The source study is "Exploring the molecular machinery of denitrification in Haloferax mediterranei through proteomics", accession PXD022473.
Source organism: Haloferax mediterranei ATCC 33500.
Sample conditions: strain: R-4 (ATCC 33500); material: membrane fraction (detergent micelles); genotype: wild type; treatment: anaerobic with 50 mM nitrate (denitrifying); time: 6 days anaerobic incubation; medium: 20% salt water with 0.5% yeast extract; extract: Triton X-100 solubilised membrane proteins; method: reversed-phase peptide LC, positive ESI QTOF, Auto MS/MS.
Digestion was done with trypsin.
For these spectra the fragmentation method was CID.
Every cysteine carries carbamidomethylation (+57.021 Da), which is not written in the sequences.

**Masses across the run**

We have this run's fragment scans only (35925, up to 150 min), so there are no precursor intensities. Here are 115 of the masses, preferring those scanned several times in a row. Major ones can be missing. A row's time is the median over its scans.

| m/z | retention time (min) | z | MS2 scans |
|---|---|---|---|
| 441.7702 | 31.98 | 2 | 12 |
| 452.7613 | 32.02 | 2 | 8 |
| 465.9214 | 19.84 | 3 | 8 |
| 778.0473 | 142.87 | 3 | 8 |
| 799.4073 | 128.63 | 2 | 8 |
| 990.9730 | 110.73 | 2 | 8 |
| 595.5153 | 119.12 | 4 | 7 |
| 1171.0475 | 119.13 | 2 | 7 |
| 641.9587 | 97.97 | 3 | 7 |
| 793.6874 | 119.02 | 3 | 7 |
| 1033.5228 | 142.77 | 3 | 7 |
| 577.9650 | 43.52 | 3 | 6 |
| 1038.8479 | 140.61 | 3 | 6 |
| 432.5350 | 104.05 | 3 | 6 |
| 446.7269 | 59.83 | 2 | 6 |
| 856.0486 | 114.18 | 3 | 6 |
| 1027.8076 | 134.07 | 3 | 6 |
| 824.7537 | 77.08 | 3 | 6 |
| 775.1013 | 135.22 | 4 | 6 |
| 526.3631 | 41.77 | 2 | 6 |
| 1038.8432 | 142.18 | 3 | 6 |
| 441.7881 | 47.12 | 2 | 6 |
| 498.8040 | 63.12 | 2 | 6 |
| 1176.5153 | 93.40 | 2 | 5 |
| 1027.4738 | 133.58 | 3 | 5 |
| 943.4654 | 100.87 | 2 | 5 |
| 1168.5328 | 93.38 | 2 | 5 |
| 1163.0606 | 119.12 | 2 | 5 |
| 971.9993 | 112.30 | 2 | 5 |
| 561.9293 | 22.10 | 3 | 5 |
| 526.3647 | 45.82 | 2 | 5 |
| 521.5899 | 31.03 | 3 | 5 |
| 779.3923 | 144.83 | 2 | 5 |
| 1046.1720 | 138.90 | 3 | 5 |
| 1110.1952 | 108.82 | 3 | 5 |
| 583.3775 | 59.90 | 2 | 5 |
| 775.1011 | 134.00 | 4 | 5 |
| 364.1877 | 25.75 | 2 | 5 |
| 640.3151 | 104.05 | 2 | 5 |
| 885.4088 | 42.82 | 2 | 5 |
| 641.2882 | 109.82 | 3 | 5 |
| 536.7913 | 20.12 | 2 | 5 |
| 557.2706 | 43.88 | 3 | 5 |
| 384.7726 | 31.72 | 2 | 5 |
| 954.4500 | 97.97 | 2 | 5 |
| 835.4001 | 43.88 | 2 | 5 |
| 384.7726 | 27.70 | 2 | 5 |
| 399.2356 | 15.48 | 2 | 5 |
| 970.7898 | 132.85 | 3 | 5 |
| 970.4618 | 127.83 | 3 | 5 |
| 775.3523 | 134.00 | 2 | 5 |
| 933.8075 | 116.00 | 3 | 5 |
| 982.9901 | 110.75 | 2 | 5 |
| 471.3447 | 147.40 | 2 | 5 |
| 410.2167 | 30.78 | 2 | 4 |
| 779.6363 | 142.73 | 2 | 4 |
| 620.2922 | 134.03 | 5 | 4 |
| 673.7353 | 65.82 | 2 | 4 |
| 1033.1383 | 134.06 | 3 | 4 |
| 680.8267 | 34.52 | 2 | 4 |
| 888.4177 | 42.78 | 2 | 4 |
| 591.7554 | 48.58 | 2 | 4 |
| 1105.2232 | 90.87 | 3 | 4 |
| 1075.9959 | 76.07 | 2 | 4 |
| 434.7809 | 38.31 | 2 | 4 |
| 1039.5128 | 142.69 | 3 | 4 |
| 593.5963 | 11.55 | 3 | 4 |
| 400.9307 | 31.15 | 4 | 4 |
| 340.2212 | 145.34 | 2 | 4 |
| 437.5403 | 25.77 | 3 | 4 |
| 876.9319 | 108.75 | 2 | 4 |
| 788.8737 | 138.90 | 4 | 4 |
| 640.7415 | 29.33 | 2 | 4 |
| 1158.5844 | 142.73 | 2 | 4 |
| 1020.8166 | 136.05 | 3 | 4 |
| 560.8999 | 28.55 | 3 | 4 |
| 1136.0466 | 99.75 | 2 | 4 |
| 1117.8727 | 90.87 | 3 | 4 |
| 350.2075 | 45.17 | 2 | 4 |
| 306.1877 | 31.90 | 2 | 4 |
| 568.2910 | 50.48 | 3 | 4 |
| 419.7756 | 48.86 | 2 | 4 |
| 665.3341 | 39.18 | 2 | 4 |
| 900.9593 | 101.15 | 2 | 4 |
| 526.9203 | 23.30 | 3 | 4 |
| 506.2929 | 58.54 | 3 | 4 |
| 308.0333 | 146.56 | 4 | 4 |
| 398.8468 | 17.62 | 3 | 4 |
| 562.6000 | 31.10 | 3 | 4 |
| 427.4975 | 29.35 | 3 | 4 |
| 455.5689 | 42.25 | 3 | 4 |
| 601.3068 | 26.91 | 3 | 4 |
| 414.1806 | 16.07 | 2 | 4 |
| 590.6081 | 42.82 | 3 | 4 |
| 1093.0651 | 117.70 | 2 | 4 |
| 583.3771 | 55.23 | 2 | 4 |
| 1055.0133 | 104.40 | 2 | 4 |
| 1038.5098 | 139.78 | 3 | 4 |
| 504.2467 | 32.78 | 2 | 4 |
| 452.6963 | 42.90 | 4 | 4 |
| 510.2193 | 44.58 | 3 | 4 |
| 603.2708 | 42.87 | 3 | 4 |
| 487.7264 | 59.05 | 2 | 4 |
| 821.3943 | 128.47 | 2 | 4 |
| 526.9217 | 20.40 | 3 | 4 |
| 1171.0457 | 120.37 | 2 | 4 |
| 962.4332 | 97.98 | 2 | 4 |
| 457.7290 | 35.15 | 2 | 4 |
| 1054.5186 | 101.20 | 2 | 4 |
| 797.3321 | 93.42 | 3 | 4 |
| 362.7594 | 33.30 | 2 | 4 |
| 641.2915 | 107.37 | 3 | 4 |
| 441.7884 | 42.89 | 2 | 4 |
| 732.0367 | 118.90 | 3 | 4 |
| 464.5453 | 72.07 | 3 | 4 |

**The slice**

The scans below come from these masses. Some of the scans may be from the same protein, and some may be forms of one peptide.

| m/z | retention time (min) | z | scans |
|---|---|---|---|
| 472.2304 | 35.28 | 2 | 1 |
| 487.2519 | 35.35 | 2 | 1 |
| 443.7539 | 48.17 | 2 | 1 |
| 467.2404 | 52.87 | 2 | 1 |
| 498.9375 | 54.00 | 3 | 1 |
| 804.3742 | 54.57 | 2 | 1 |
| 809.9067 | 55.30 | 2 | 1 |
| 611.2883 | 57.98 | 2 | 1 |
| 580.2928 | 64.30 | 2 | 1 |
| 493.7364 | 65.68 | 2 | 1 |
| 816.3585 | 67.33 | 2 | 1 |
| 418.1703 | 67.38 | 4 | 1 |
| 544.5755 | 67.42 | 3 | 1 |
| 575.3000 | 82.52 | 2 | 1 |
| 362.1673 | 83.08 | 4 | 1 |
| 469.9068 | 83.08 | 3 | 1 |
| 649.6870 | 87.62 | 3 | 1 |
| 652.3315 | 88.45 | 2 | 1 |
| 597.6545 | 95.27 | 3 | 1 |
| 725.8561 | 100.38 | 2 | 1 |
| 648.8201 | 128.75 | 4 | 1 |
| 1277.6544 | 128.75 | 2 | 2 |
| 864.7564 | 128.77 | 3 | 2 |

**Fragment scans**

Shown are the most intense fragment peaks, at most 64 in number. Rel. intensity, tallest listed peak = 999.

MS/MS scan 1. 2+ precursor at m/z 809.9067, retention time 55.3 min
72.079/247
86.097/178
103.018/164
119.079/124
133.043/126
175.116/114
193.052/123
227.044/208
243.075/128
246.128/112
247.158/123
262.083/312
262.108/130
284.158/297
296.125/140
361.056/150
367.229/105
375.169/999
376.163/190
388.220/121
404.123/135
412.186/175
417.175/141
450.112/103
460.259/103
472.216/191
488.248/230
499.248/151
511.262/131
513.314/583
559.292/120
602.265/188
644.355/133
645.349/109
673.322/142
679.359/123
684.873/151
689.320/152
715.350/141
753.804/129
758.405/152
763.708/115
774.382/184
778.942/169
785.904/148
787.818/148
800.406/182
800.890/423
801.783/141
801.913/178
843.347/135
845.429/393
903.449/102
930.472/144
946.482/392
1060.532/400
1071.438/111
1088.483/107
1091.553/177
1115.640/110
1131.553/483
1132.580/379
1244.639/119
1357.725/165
What it could be:
#1 TCLIANTSNMPVAAR | almost certain, 99%
Labelled peaks: 72.079: imm. V, 86.097: imm. L/I, 133.043: imm. C(cam), 175.116: y1, 262.083: b2, 375.169: b3, 417.175: int NTSN, 460.259: a4, 488.248: b4, 513.314: y5, 559.292: b5, 644.355: y6, 673.322: b6, 679.359: y13^2, 758.405: y7, 774.382: b7, 800.890: precursor-18^2, 845.429: y8, 946.482: y9, 1060.532: y10, 1088.483: b10-18, 1131.553: y11, 1244.639: y12, 1357.725: y13

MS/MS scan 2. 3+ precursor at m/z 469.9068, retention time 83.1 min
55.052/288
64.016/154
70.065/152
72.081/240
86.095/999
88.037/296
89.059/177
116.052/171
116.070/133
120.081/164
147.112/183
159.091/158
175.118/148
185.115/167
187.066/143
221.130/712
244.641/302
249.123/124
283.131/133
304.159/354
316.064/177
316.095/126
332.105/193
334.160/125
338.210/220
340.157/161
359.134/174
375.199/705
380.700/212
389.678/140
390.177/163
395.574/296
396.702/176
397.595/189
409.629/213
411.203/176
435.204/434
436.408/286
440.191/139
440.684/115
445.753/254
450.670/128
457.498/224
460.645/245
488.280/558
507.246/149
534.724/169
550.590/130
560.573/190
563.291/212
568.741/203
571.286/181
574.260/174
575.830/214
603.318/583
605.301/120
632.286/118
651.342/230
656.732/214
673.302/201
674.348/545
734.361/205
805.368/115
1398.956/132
What it could be:
#1 TFWALDADLAER | highly likely, 90%
Labelled peaks: 86.095: imm. L/I, 120.081: imm. F, 159.091: imm. W, 175.118: y1, 221.130: a2, 244.641: y4^2, 249.123: b2, 304.159: y2, 375.199: y3, 435.204: b3, 488.280: y4, 571.286: y10-18^2, 603.318: y5, 674.348: y6, 734.361: b6

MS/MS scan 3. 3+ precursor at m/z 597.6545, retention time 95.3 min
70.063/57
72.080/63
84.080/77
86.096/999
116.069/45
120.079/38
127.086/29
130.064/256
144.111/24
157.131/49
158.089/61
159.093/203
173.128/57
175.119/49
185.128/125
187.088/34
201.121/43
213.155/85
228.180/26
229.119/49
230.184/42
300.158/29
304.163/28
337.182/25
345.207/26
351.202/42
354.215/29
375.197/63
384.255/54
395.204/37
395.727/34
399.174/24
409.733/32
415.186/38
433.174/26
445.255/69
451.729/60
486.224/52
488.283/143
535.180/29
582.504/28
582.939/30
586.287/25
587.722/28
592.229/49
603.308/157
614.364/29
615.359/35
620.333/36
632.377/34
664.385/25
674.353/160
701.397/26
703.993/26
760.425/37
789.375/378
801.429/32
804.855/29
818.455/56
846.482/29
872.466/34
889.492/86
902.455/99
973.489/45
Relative to scan 2, the neutral mass is about 383.24 Da heavier. Recurring here: that scan's y1, y2, y3, y4, y5 and y6. Moved by the same mass: that scan's b2 to 632.377 (b5 here), b3 to 818.455 (b6 here).
What it could be:
#1 IVK[+43.0058]TFWALDADLAER | more likely than not, 80%
#2 [+43.0058]-IVKTFWALDADLAER | less likely, 5%
Localization is not certain.
Labelled peaks (best match): 72.080: imm. V, 86.096: imm. L/I, 120.079: imm. F, 158.089: y1-17, 159.093: imm. W, 175.119: y1, 185.128: int AL, 201.121: int LD-28, 229.119: int LD, 304.163: y2, 375.197: y3, 384.255: b3, 409.733: b6^2, 445.255: b7^2, 451.729: y8^2, 488.283: y4, 586.287: y5-17, 603.308: y5, 614.364: b5-18, 615.359: b5-17, 632.377: b5, 674.353: y6, 789.375: y7, 801.429: b6-17, 818.455: b6, 872.466: b7-17, 889.492: b7, 902.455: y8, 973.489: y9

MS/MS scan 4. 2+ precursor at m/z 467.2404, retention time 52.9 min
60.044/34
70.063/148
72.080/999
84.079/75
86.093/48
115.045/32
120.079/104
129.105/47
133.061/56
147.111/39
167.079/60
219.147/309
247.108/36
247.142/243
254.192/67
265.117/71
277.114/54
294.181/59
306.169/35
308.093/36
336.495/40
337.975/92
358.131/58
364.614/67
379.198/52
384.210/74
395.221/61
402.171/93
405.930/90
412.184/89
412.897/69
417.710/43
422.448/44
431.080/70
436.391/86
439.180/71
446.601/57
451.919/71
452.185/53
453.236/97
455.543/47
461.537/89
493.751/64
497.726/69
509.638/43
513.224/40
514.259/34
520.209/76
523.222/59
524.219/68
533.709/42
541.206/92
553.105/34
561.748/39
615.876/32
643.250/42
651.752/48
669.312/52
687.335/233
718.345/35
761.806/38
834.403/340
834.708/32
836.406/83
What it could be:
#1 VFEYTFK | highly likely, 85%
Labelled peaks: 72.080: imm. V, 84.079: imm. K-17, 120.079: imm. F, 147.111: y1, 219.147: a2, 247.108: int YT-18, 247.142: b2, 265.117: int YT, 294.181: y2, 412.184: int YTF, 417.710: y6^2, 669.312: y5-18, 687.335: y5, 834.403: y6

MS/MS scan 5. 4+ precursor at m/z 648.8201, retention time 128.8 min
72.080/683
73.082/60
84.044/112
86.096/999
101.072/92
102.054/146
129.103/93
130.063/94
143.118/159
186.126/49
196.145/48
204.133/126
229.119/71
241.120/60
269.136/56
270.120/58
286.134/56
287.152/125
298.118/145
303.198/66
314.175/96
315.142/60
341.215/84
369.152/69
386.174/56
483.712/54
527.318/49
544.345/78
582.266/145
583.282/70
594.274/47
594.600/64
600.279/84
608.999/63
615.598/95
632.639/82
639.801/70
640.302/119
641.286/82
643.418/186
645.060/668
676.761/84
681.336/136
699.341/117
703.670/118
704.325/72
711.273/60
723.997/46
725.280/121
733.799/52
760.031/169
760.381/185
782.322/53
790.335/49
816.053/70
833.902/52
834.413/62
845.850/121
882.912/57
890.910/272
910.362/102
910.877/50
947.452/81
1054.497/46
What it could be:
#1 QWAVDVLDEENELQEIVQLVGK + a calcium ion in place of two protons (+37.947 Da) (site open) | about even, 40%
Labelled peaks: 72.080: imm. V, 73.082: imm. V M+1, 84.044: imm. E-18, 86.096: imm. L/I, 101.072: a1, 102.054: imm. E, 129.103: y1-18, 204.133: y2, 287.152: a2, 298.118: b2-17, 303.198: y3, 315.142: b2, 341.215: int IVQ, 369.152: b3-17, 386.174: b3, 527.318: y5-17, 544.345: y5, 582.266: b5-18, 600.279: b5, 643.418: y6, 681.336: b6-18, 699.341: b6, 890.910: y15^2, 947.452: y16^2, 1054.497: y18^2

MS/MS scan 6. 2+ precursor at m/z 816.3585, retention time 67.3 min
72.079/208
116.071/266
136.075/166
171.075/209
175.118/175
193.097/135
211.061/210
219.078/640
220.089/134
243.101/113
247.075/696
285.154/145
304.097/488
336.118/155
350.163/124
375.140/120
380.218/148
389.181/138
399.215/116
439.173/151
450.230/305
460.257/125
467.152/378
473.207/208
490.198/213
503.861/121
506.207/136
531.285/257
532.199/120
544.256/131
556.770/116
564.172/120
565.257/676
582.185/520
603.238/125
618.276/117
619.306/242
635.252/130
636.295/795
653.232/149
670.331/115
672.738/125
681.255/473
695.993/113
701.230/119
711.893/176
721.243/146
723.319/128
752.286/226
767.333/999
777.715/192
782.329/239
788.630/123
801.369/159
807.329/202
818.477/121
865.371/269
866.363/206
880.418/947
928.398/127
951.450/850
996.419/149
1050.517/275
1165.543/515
What it could be:
#1 DMGYDVALMADSTSR | almost certain, 99%
Labelled peaks: 72.079: imm. V, 136.075: imm. Y, 175.118: y1, 219.078: a2, 247.075: b2, 304.097: b3, 336.118: int GYD, 450.230: y4, 467.152: b4, 564.172: b5-18, 565.257: y5, 582.185: b5, 618.276: y6-18, 636.295: y6, 681.255: b6, 752.286: b7, 767.333: y7, 865.371: b8, 880.418: y8, 951.450: y9, 996.419: b9, 1050.517: y10, 1165.543: y11

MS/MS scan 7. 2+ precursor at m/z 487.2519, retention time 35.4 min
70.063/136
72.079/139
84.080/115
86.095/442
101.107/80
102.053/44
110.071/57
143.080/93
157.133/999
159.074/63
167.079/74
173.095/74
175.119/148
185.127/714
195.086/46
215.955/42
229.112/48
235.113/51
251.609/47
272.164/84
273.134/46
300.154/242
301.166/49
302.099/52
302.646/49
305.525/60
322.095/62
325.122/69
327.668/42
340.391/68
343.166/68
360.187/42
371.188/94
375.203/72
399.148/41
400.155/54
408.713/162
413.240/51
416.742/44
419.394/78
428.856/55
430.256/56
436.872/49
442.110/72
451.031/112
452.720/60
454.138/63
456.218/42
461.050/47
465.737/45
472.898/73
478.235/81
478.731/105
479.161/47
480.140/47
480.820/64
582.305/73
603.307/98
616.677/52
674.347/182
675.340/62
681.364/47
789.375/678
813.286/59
Relative to scan 2, this peptide measures about 434.21 Da lighter. The peaks in common include that scan's y1, y3, y5 and y6. Moved by the same mass: that scan's b6 to 300.154 (b3 here).
What it could be:
#1 ALDADLAER | highly likely, 95%
Labelled peaks: 86.095: imm. L/I, 157.133: a2, 175.119: y1, 185.127: b2, 272.164: a3, 300.154: b3, 302.099: int DAD, 371.188: b4, 375.203: y3, 478.731: precursor-17^2, 603.307: y5, 674.347: y6, 789.375: y7

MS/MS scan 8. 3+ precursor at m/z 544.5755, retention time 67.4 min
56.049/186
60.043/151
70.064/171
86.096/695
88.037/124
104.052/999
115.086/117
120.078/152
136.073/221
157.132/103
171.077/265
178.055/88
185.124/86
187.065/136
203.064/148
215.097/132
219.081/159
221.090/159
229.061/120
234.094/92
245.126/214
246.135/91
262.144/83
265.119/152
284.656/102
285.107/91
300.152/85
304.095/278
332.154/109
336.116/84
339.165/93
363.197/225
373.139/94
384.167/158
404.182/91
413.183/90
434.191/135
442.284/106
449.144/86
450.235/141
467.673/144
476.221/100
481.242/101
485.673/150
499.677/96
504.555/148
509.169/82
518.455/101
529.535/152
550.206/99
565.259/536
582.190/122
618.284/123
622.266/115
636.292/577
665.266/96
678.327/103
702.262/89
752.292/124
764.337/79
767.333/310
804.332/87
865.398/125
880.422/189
The same neutral mass as scan 6, at another charge and at about the same time. The peaks in common include that scan's b3, b5, b7, y4, y5, y6, y7 and y8.
What it could be:
#1 DMGYDVALMADSTSR | almost certain, 99%
Labelled peaks: 60.043: imm. S, 86.096: imm. L/I, 104.052: imm. M, 136.073: imm. Y, 203.064: int DS, 219.081: a2, 221.090: int GY, 229.061: b2-18, 245.126: y2-17, 304.095: b3, 336.116: int GYD, 363.197: y3, 384.167: y7^2, 449.144: b4-18, 450.235: y4, 565.259: y5, 582.190: b5, 618.284: y6-18, 636.292: y6, 752.292: b7, 767.333: y7, 880.422: y8

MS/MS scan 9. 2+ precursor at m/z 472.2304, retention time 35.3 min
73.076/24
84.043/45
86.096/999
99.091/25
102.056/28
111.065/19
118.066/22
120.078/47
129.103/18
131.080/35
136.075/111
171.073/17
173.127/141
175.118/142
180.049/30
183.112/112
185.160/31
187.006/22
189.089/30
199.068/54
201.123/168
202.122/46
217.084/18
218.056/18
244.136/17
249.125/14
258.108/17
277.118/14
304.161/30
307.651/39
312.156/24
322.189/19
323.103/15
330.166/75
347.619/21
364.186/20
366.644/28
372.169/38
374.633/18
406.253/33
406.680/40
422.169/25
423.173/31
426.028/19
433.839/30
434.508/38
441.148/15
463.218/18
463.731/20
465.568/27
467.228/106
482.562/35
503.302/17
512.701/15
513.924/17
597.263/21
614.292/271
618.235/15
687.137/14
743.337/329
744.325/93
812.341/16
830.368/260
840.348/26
What it could be:
#1 LSEFYER | almost certain, 99%
Labelled peaks: 86.096: imm. L/I, 102.056: imm. E, 120.078: imm. F, 136.075: imm. Y, 173.127: a2, 175.118: y1, 183.112: b2-18, 201.123: b2, 249.125: int EF-28, 277.118: int EF, 304.161: y2, 307.651: y4^2, 312.156: b3-18, 330.166: b3, 372.169: y5^2, 406.680: y6-18^2, 463.218: precursor-18^2, 467.228: y3, 597.263: y4-17, 614.292: y4, 743.337: y5, 830.368: y6

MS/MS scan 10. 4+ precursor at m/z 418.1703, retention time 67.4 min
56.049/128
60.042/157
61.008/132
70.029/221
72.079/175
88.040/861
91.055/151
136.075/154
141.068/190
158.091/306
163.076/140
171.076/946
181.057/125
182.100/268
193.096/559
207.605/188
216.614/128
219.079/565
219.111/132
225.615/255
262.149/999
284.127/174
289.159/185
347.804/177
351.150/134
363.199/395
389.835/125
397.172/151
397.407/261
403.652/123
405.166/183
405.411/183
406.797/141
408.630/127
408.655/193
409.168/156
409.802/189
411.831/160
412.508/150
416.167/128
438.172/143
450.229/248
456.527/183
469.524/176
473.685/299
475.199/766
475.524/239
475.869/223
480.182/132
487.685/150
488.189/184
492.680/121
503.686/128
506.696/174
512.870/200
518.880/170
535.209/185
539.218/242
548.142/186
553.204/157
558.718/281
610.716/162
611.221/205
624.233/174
What it could be: no reliable match

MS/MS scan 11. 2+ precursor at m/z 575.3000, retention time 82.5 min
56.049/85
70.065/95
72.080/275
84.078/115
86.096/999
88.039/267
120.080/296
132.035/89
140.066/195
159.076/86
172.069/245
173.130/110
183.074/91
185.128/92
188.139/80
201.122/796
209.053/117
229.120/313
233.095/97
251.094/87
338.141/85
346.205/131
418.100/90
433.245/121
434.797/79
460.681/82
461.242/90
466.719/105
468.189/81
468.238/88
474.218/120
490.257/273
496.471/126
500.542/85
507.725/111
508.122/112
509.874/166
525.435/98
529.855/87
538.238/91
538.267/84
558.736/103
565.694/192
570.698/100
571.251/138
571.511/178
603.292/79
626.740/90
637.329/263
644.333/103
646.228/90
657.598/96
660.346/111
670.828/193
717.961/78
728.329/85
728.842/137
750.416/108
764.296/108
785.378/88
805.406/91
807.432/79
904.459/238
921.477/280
What it could be:
#1 DINGLFDSLR | almost certain, 99%
Labelled peaks: 86.096: imm. L/I, 88.039: a1, 120.080: imm. F, 172.069: int NG, 201.122: a2, 229.120: b2, 461.242: y8^2, 490.257: y4, 637.329: y5, 660.346: b6, 750.416: y6, 807.432: y7, 904.459: y8-17, 921.477: y8

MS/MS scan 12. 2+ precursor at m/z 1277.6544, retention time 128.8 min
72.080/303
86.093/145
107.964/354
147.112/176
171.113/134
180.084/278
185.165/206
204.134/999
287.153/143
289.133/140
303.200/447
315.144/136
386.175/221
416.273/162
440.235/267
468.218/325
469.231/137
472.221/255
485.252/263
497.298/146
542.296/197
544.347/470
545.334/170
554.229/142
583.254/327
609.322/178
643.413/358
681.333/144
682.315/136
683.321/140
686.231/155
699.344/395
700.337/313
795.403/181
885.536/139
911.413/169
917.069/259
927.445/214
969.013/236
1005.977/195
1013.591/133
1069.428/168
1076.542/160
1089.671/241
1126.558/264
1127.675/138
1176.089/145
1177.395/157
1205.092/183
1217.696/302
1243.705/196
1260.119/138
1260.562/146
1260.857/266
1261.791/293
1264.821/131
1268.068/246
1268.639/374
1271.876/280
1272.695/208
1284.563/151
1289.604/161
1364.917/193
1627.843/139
What it could be:
#1 QWAVDVLDEENELQEIVQLVGK | almost certain, 99%
Labelled peaks: 72.080: imm. V, 86.093: imm. L/I, 147.112: y1, 171.113: int AV, 204.134: y2, 287.153: a2, 303.200: y3, 315.144: b2, 386.175: b3, 468.218: b4-17, 485.252: b4, 544.347: y5, 583.254: b5-17, 643.413: y6, 681.333: b6-18, 682.315: b6-17, 699.344: b6, 795.403: b7-17, 885.536: y8, 927.445: b8, 969.013: y17-18^2, 1013.591: y9, 1076.542: y19-17^2, 1205.092: y21-17^2, 1268.639: precursor-18^2, 1627.843: y14

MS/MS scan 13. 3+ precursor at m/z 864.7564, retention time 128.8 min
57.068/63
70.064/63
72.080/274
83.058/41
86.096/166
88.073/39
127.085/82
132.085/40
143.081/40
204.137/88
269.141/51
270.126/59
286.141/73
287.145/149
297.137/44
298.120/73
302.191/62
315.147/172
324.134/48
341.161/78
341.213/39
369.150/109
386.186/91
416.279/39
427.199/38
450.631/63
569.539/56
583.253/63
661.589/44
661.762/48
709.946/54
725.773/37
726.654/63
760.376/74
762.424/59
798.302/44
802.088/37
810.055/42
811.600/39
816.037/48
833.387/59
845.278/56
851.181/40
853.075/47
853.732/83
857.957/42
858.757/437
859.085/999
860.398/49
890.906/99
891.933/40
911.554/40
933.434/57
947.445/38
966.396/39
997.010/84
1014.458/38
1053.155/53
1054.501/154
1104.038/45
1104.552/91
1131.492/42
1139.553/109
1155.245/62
What it could be: none found

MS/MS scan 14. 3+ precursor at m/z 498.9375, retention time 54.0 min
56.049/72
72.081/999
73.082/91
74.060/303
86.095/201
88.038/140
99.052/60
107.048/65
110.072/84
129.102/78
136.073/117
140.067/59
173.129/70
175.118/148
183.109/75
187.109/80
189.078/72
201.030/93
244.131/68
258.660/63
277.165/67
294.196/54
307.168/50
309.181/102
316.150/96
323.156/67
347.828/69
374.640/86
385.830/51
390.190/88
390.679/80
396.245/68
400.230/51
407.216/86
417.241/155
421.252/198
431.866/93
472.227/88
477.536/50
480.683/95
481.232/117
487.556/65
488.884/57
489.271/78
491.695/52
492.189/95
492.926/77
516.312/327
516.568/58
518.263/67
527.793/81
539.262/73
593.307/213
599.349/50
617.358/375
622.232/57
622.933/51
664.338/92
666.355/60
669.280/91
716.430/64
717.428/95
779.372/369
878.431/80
What it could be:
#1 HLAVDGADVTVIER | almost certain, 99%
Labelled peaks: 72.081: imm. V, 74.060: imm. T, 86.095: imm. L/I, 88.038: imm. D, 110.072: imm. H, 175.118: y1, 258.660: y4^2, 294.196: a3, 309.181: y5^2, 316.150: int DVT, 390.190: b8^2, 417.241: y3, 421.252: b4, 481.232: b10-18^2, 492.926: precursor-18^3, 516.312: y4, 518.263: b5-18, 593.307: b6, 599.349: y5-18, 617.358: y5, 664.338: b7, 716.430: y6, 779.372: b8, 878.431: b9

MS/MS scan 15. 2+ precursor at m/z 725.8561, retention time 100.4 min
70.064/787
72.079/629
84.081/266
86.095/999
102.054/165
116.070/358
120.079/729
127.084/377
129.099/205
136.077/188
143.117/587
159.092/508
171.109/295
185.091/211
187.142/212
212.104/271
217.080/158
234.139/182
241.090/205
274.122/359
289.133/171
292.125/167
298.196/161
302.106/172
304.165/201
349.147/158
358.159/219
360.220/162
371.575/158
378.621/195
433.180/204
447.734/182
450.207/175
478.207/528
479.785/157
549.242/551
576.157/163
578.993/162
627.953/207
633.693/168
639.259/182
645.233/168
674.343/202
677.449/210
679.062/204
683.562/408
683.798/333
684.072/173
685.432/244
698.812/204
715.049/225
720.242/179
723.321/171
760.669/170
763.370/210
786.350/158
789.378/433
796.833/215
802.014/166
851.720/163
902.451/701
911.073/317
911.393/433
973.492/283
Compared with scan 2, this peptide measures about 43.00 Da heavier. Recurring here: scan 2's y2 and y6. Shifted by that mass: that scan's b2 to 292.125, b3 to 478.207.
What it could be:
#1 [+43.0058]-TFWALDADLAER | highly likely, 90%
Labelled peaks: 86.095: imm. L/I, 102.054: imm. E, 120.079: imm. F, 159.092: imm. W, 274.122: b2-18, 292.125: b2, 304.165: y2, 450.207: a3, 478.207: b3, 549.242: b4, 674.343: y6, 789.378: y7, 902.451: y8, 973.492: y9

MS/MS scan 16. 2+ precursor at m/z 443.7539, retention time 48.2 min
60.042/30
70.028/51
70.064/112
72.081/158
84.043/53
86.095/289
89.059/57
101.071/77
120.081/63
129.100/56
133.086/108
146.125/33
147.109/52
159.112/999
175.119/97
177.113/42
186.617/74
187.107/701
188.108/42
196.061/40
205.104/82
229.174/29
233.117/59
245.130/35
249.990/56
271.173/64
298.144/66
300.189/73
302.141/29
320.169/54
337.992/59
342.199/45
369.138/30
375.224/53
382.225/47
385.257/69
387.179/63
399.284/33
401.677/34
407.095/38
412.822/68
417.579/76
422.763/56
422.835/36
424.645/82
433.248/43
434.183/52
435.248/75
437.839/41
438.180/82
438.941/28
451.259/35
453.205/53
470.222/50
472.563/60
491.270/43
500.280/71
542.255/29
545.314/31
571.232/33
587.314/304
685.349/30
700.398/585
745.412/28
What it could be:
#1 SVLSDPLR | almost certain, 98%
Labelled peaks: 70.064: imm. P, 72.081: imm. V, 86.095: imm. L/I, 159.112: a2, 175.119: y1, 187.107: b2, 271.173: y2-17, 300.189: b3, 385.257: y3, 500.280: y4, 587.314: y5, 700.398: y6

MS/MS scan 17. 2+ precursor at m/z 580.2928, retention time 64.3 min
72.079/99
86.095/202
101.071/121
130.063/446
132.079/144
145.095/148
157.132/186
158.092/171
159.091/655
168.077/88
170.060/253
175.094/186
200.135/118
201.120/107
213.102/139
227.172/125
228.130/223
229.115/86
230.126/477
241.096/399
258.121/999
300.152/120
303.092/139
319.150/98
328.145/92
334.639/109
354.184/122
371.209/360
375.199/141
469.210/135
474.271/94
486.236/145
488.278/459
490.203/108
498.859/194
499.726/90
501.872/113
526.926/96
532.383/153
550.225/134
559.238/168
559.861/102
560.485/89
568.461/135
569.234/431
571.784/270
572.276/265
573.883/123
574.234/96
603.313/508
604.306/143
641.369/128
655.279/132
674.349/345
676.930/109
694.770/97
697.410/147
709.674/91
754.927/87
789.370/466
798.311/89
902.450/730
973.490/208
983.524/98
Against scan 7, this peptide measures about 186.08 Da heavier. Recurring here: that scan's y3, y5, y6 and y7. Moved by the same mass: scan 7's b2 to 371.209 (b3 here), b3 to 486.236 (b4 here).
What it could be:
#1 WALDADLAER | almost certain, 99%
Labelled peaks: 86.095: imm. L/I, 158.092: y1-17, 159.091: imm. W, 230.126: a2, 258.121: b2, 371.209: b3, 375.199: y3, 486.236: b4, 488.278: y4, 571.784: precursor-17^2, 603.313: y5, 674.349: y6, 789.370: y7, 902.450: y8, 973.490: y9

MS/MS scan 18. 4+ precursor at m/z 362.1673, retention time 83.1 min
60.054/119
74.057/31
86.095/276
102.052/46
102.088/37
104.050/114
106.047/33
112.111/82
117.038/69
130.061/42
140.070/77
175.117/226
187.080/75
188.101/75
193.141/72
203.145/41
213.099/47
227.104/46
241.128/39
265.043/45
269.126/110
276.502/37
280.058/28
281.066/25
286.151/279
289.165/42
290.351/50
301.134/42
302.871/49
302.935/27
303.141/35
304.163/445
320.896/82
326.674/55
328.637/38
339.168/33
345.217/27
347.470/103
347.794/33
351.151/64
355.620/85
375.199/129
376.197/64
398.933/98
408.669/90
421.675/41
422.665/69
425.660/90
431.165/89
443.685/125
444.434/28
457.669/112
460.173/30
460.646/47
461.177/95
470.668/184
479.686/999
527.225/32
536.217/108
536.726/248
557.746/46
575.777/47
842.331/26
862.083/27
What it could be: unassigned

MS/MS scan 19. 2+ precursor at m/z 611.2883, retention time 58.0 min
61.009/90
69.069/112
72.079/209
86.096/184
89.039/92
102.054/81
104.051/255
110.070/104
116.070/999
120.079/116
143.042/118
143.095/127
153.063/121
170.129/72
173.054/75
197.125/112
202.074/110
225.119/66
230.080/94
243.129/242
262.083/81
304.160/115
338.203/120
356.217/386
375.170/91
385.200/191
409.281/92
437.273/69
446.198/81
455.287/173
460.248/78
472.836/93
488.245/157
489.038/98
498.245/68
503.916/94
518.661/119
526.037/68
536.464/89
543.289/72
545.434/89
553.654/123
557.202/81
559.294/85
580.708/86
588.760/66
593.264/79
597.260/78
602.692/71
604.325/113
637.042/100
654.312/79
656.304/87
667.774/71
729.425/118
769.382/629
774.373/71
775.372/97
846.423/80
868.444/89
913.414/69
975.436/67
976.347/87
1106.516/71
Compared with scan 1, this peptide measures about 397.24 Da lighter. The peaks in common include scan 1's b2, b3, b4, b5 and b7.
What it could be:
#1 TCLIANTSNMP | almost certain, 99%
Labelled peaks: 86.096: imm. L/I, 104.051: imm. M, 116.070: y1, 262.083: b2, 375.170: b3, 488.245: b4, 559.294: b5, 656.304: b6-17, 774.373: b7, 975.436: b9, 1106.516: b10

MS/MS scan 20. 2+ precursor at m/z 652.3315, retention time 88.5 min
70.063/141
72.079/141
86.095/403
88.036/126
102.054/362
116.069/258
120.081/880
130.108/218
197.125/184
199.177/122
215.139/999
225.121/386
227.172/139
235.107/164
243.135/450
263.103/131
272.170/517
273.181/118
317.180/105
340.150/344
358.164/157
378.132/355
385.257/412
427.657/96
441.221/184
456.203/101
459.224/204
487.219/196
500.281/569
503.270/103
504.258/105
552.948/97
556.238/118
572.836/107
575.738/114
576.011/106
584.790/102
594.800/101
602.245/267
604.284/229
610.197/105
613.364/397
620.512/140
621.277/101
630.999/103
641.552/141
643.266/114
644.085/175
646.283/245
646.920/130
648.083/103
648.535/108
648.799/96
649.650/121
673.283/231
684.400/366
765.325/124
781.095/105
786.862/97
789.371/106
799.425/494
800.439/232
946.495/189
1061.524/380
What it could be:
#1 ELDFDALDLRP | almost certain, 99%
Labelled peaks: 70.063: imm. P, 86.095: imm. L/I, 102.054: a1, 116.069: y1, 120.081: imm. F, 215.139: a2, 225.121: b2-18, 235.107: int DF-28, 243.135: b2, 263.103: int DF, 272.170: y2, 340.150: b3-18, 358.164: b3, 385.257: y3, 487.219: b4-18, 500.281: y4, 594.800: b10^2, 602.245: b5-18, 613.364: y5, 673.283: b6-18, 684.400: y6, 799.425: y7, 946.495: y8, 1061.524: y9

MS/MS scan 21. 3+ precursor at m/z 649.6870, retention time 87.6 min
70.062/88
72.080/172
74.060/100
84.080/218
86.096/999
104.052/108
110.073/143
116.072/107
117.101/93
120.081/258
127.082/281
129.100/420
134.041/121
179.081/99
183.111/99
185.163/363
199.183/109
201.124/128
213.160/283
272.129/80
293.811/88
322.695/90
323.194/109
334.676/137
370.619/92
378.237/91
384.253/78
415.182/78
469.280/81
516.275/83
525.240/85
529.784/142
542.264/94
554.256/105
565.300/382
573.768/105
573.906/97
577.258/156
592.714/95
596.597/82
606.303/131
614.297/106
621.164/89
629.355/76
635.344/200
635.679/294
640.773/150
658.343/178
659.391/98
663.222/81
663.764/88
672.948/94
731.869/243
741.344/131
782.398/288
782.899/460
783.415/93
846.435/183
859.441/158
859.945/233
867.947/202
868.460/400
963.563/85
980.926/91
What it could be:
#1 IVK[+43.0058]TFWALDADLAERR | about even, 40%
Labelled peaks: 72.080: imm. V, 74.060: imm. T, 86.096: imm. L/I, 120.081: imm. F, 185.163: a2, 213.160: b2, 322.695: y5^2, 415.182: int LDAD, 529.784: y9^2, 565.300: y10^2, 606.303: int K[+43.0058]TFW, 658.343: y11^2, 731.869: y12^2, 782.398: y13^2, 782.899: y13^2 M+1, 859.441: y14-17^2, 859.945: y14-17^2 M+1, 867.947: y14^2

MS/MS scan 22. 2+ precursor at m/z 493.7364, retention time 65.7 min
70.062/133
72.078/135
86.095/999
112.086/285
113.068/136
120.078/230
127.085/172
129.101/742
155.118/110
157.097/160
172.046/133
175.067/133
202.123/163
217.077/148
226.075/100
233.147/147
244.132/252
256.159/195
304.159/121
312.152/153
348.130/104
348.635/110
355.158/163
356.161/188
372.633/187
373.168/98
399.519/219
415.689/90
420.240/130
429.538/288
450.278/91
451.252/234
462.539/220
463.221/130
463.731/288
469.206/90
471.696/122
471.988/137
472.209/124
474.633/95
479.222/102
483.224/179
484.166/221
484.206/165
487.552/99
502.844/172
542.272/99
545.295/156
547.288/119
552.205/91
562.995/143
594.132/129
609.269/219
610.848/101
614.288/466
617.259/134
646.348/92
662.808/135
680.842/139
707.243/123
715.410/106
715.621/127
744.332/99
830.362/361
Against scan 9, this peptide measures about 43.01 Da heavier. Recurring here: scan 9's y2, y4 and y6. Shifted by that mass: that scan's b2 to 244.132.
What it could be:
#1 [+43.0058]-LSEFYER | more likely than not, 80%
Labelled peaks: 86.095: imm. L/I, 112.086: imm. R-17, 120.078: imm. F, 129.101: a1, 157.097: b1, 244.132: b2, 304.159: y2, 355.158: b3-18, 373.168: b3, 415.689: y6^2, 614.288: y4, 830.362: y6

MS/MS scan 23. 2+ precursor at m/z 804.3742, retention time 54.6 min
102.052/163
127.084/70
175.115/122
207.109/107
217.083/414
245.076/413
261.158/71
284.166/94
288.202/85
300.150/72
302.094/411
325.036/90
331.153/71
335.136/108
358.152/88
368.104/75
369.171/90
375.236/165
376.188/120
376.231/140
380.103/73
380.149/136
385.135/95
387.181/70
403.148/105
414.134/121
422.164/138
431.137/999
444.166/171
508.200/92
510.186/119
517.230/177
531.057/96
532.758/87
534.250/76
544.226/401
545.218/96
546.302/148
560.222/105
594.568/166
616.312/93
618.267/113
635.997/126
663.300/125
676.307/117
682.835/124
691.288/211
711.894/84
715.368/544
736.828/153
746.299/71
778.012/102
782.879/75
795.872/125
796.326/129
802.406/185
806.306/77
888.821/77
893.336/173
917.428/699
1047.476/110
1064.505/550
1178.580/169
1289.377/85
What it could be:
#1 DEGEIFDSPDQSIR | highly likely, 90%
Labelled peaks: 217.083: a2, 245.076: b2, 261.158: int IF, 288.202: y2, 302.094: b3, 375.236: y3, 376.188: int IFD, 403.148: a4, 431.137: b4, 532.758: y9^2, 544.226: b5, 663.300: a6, 691.288: b6, 715.368: y6, 802.406: y7, 806.306: b7, 893.336: b8, 917.428: y8, 1047.476: y9-17, 1064.505: y9

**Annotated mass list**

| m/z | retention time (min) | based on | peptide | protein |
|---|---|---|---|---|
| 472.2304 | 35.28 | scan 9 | LSEFYER | atpA |
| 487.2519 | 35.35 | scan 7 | ALDADLAER | atpA |
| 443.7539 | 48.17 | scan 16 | SVLSDPLR | crtI |
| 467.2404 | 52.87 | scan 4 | VFEYTFK | crtI |
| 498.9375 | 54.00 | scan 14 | HLAVDGADVTVIER | crtI |
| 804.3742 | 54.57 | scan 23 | DEGEIFDSPDQSIR | crtI |
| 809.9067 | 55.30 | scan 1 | TCLIANTSNMPVAAR | atpA |
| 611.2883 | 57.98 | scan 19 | TCLIANTSNMP | atpA |
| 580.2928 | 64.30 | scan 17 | WALDADLAER | atpA |
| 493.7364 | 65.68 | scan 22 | [+43.0058]-LSEFYER (uncertain) | atpA, if the peptide is right |
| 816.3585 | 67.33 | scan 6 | DMGYDVALMADSTSR | atpA |
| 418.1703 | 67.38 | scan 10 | unlabelled | - |
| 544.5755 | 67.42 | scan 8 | DMGYDVALMADSTSR | atpA |
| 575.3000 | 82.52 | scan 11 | DINGLFDSLR | crtI |
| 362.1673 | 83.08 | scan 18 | unlabelled | - |
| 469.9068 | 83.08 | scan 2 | TFWALDADLAER | atpA |
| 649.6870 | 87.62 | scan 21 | IVK[+43.0058]TFWALDADLAERR (only a guess) | atpA, if the peptide is right |
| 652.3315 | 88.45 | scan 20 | ELDFDALDLRP | crtI |
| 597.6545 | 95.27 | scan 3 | IVK[+43.0058]TFWALDADLAER (site uncertain) | atpA |
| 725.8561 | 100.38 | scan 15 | [+43.0058]-TFWALDADLAER | atpA |
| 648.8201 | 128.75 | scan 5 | QWAVDVLDEENELQEIVQLVGK with a calcium ion in place of two protons (+37.947 Da) (unlocalised) (only a guess) | atpA, if the peptide is right |
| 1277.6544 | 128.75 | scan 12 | QWAVDVLDEENELQEIVQLVGK | atpA |
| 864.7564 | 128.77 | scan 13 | unlabelled | - |

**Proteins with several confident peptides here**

- Scans 1, 2, 3, 6, 7, 8, 9, 12, 15, 17 and 19: 9 peptides of A-type ATP synthase subunit A (atpA, I3R1D1). These scans cover residues 295-309, 325-339, 368-374, 412-426 and 462-483 of its 586 residues. Scans 5, 21 and 22 may belong here too.
- Scans 4, 11, 14, 16, 20 and 23: 6 peptides of FAD-dependent oxidoreductase (crtI, I3R2P9). These scans cover residues 21-34, 69-79, 93-110, 133-146 and 182-188 of its 426 residues.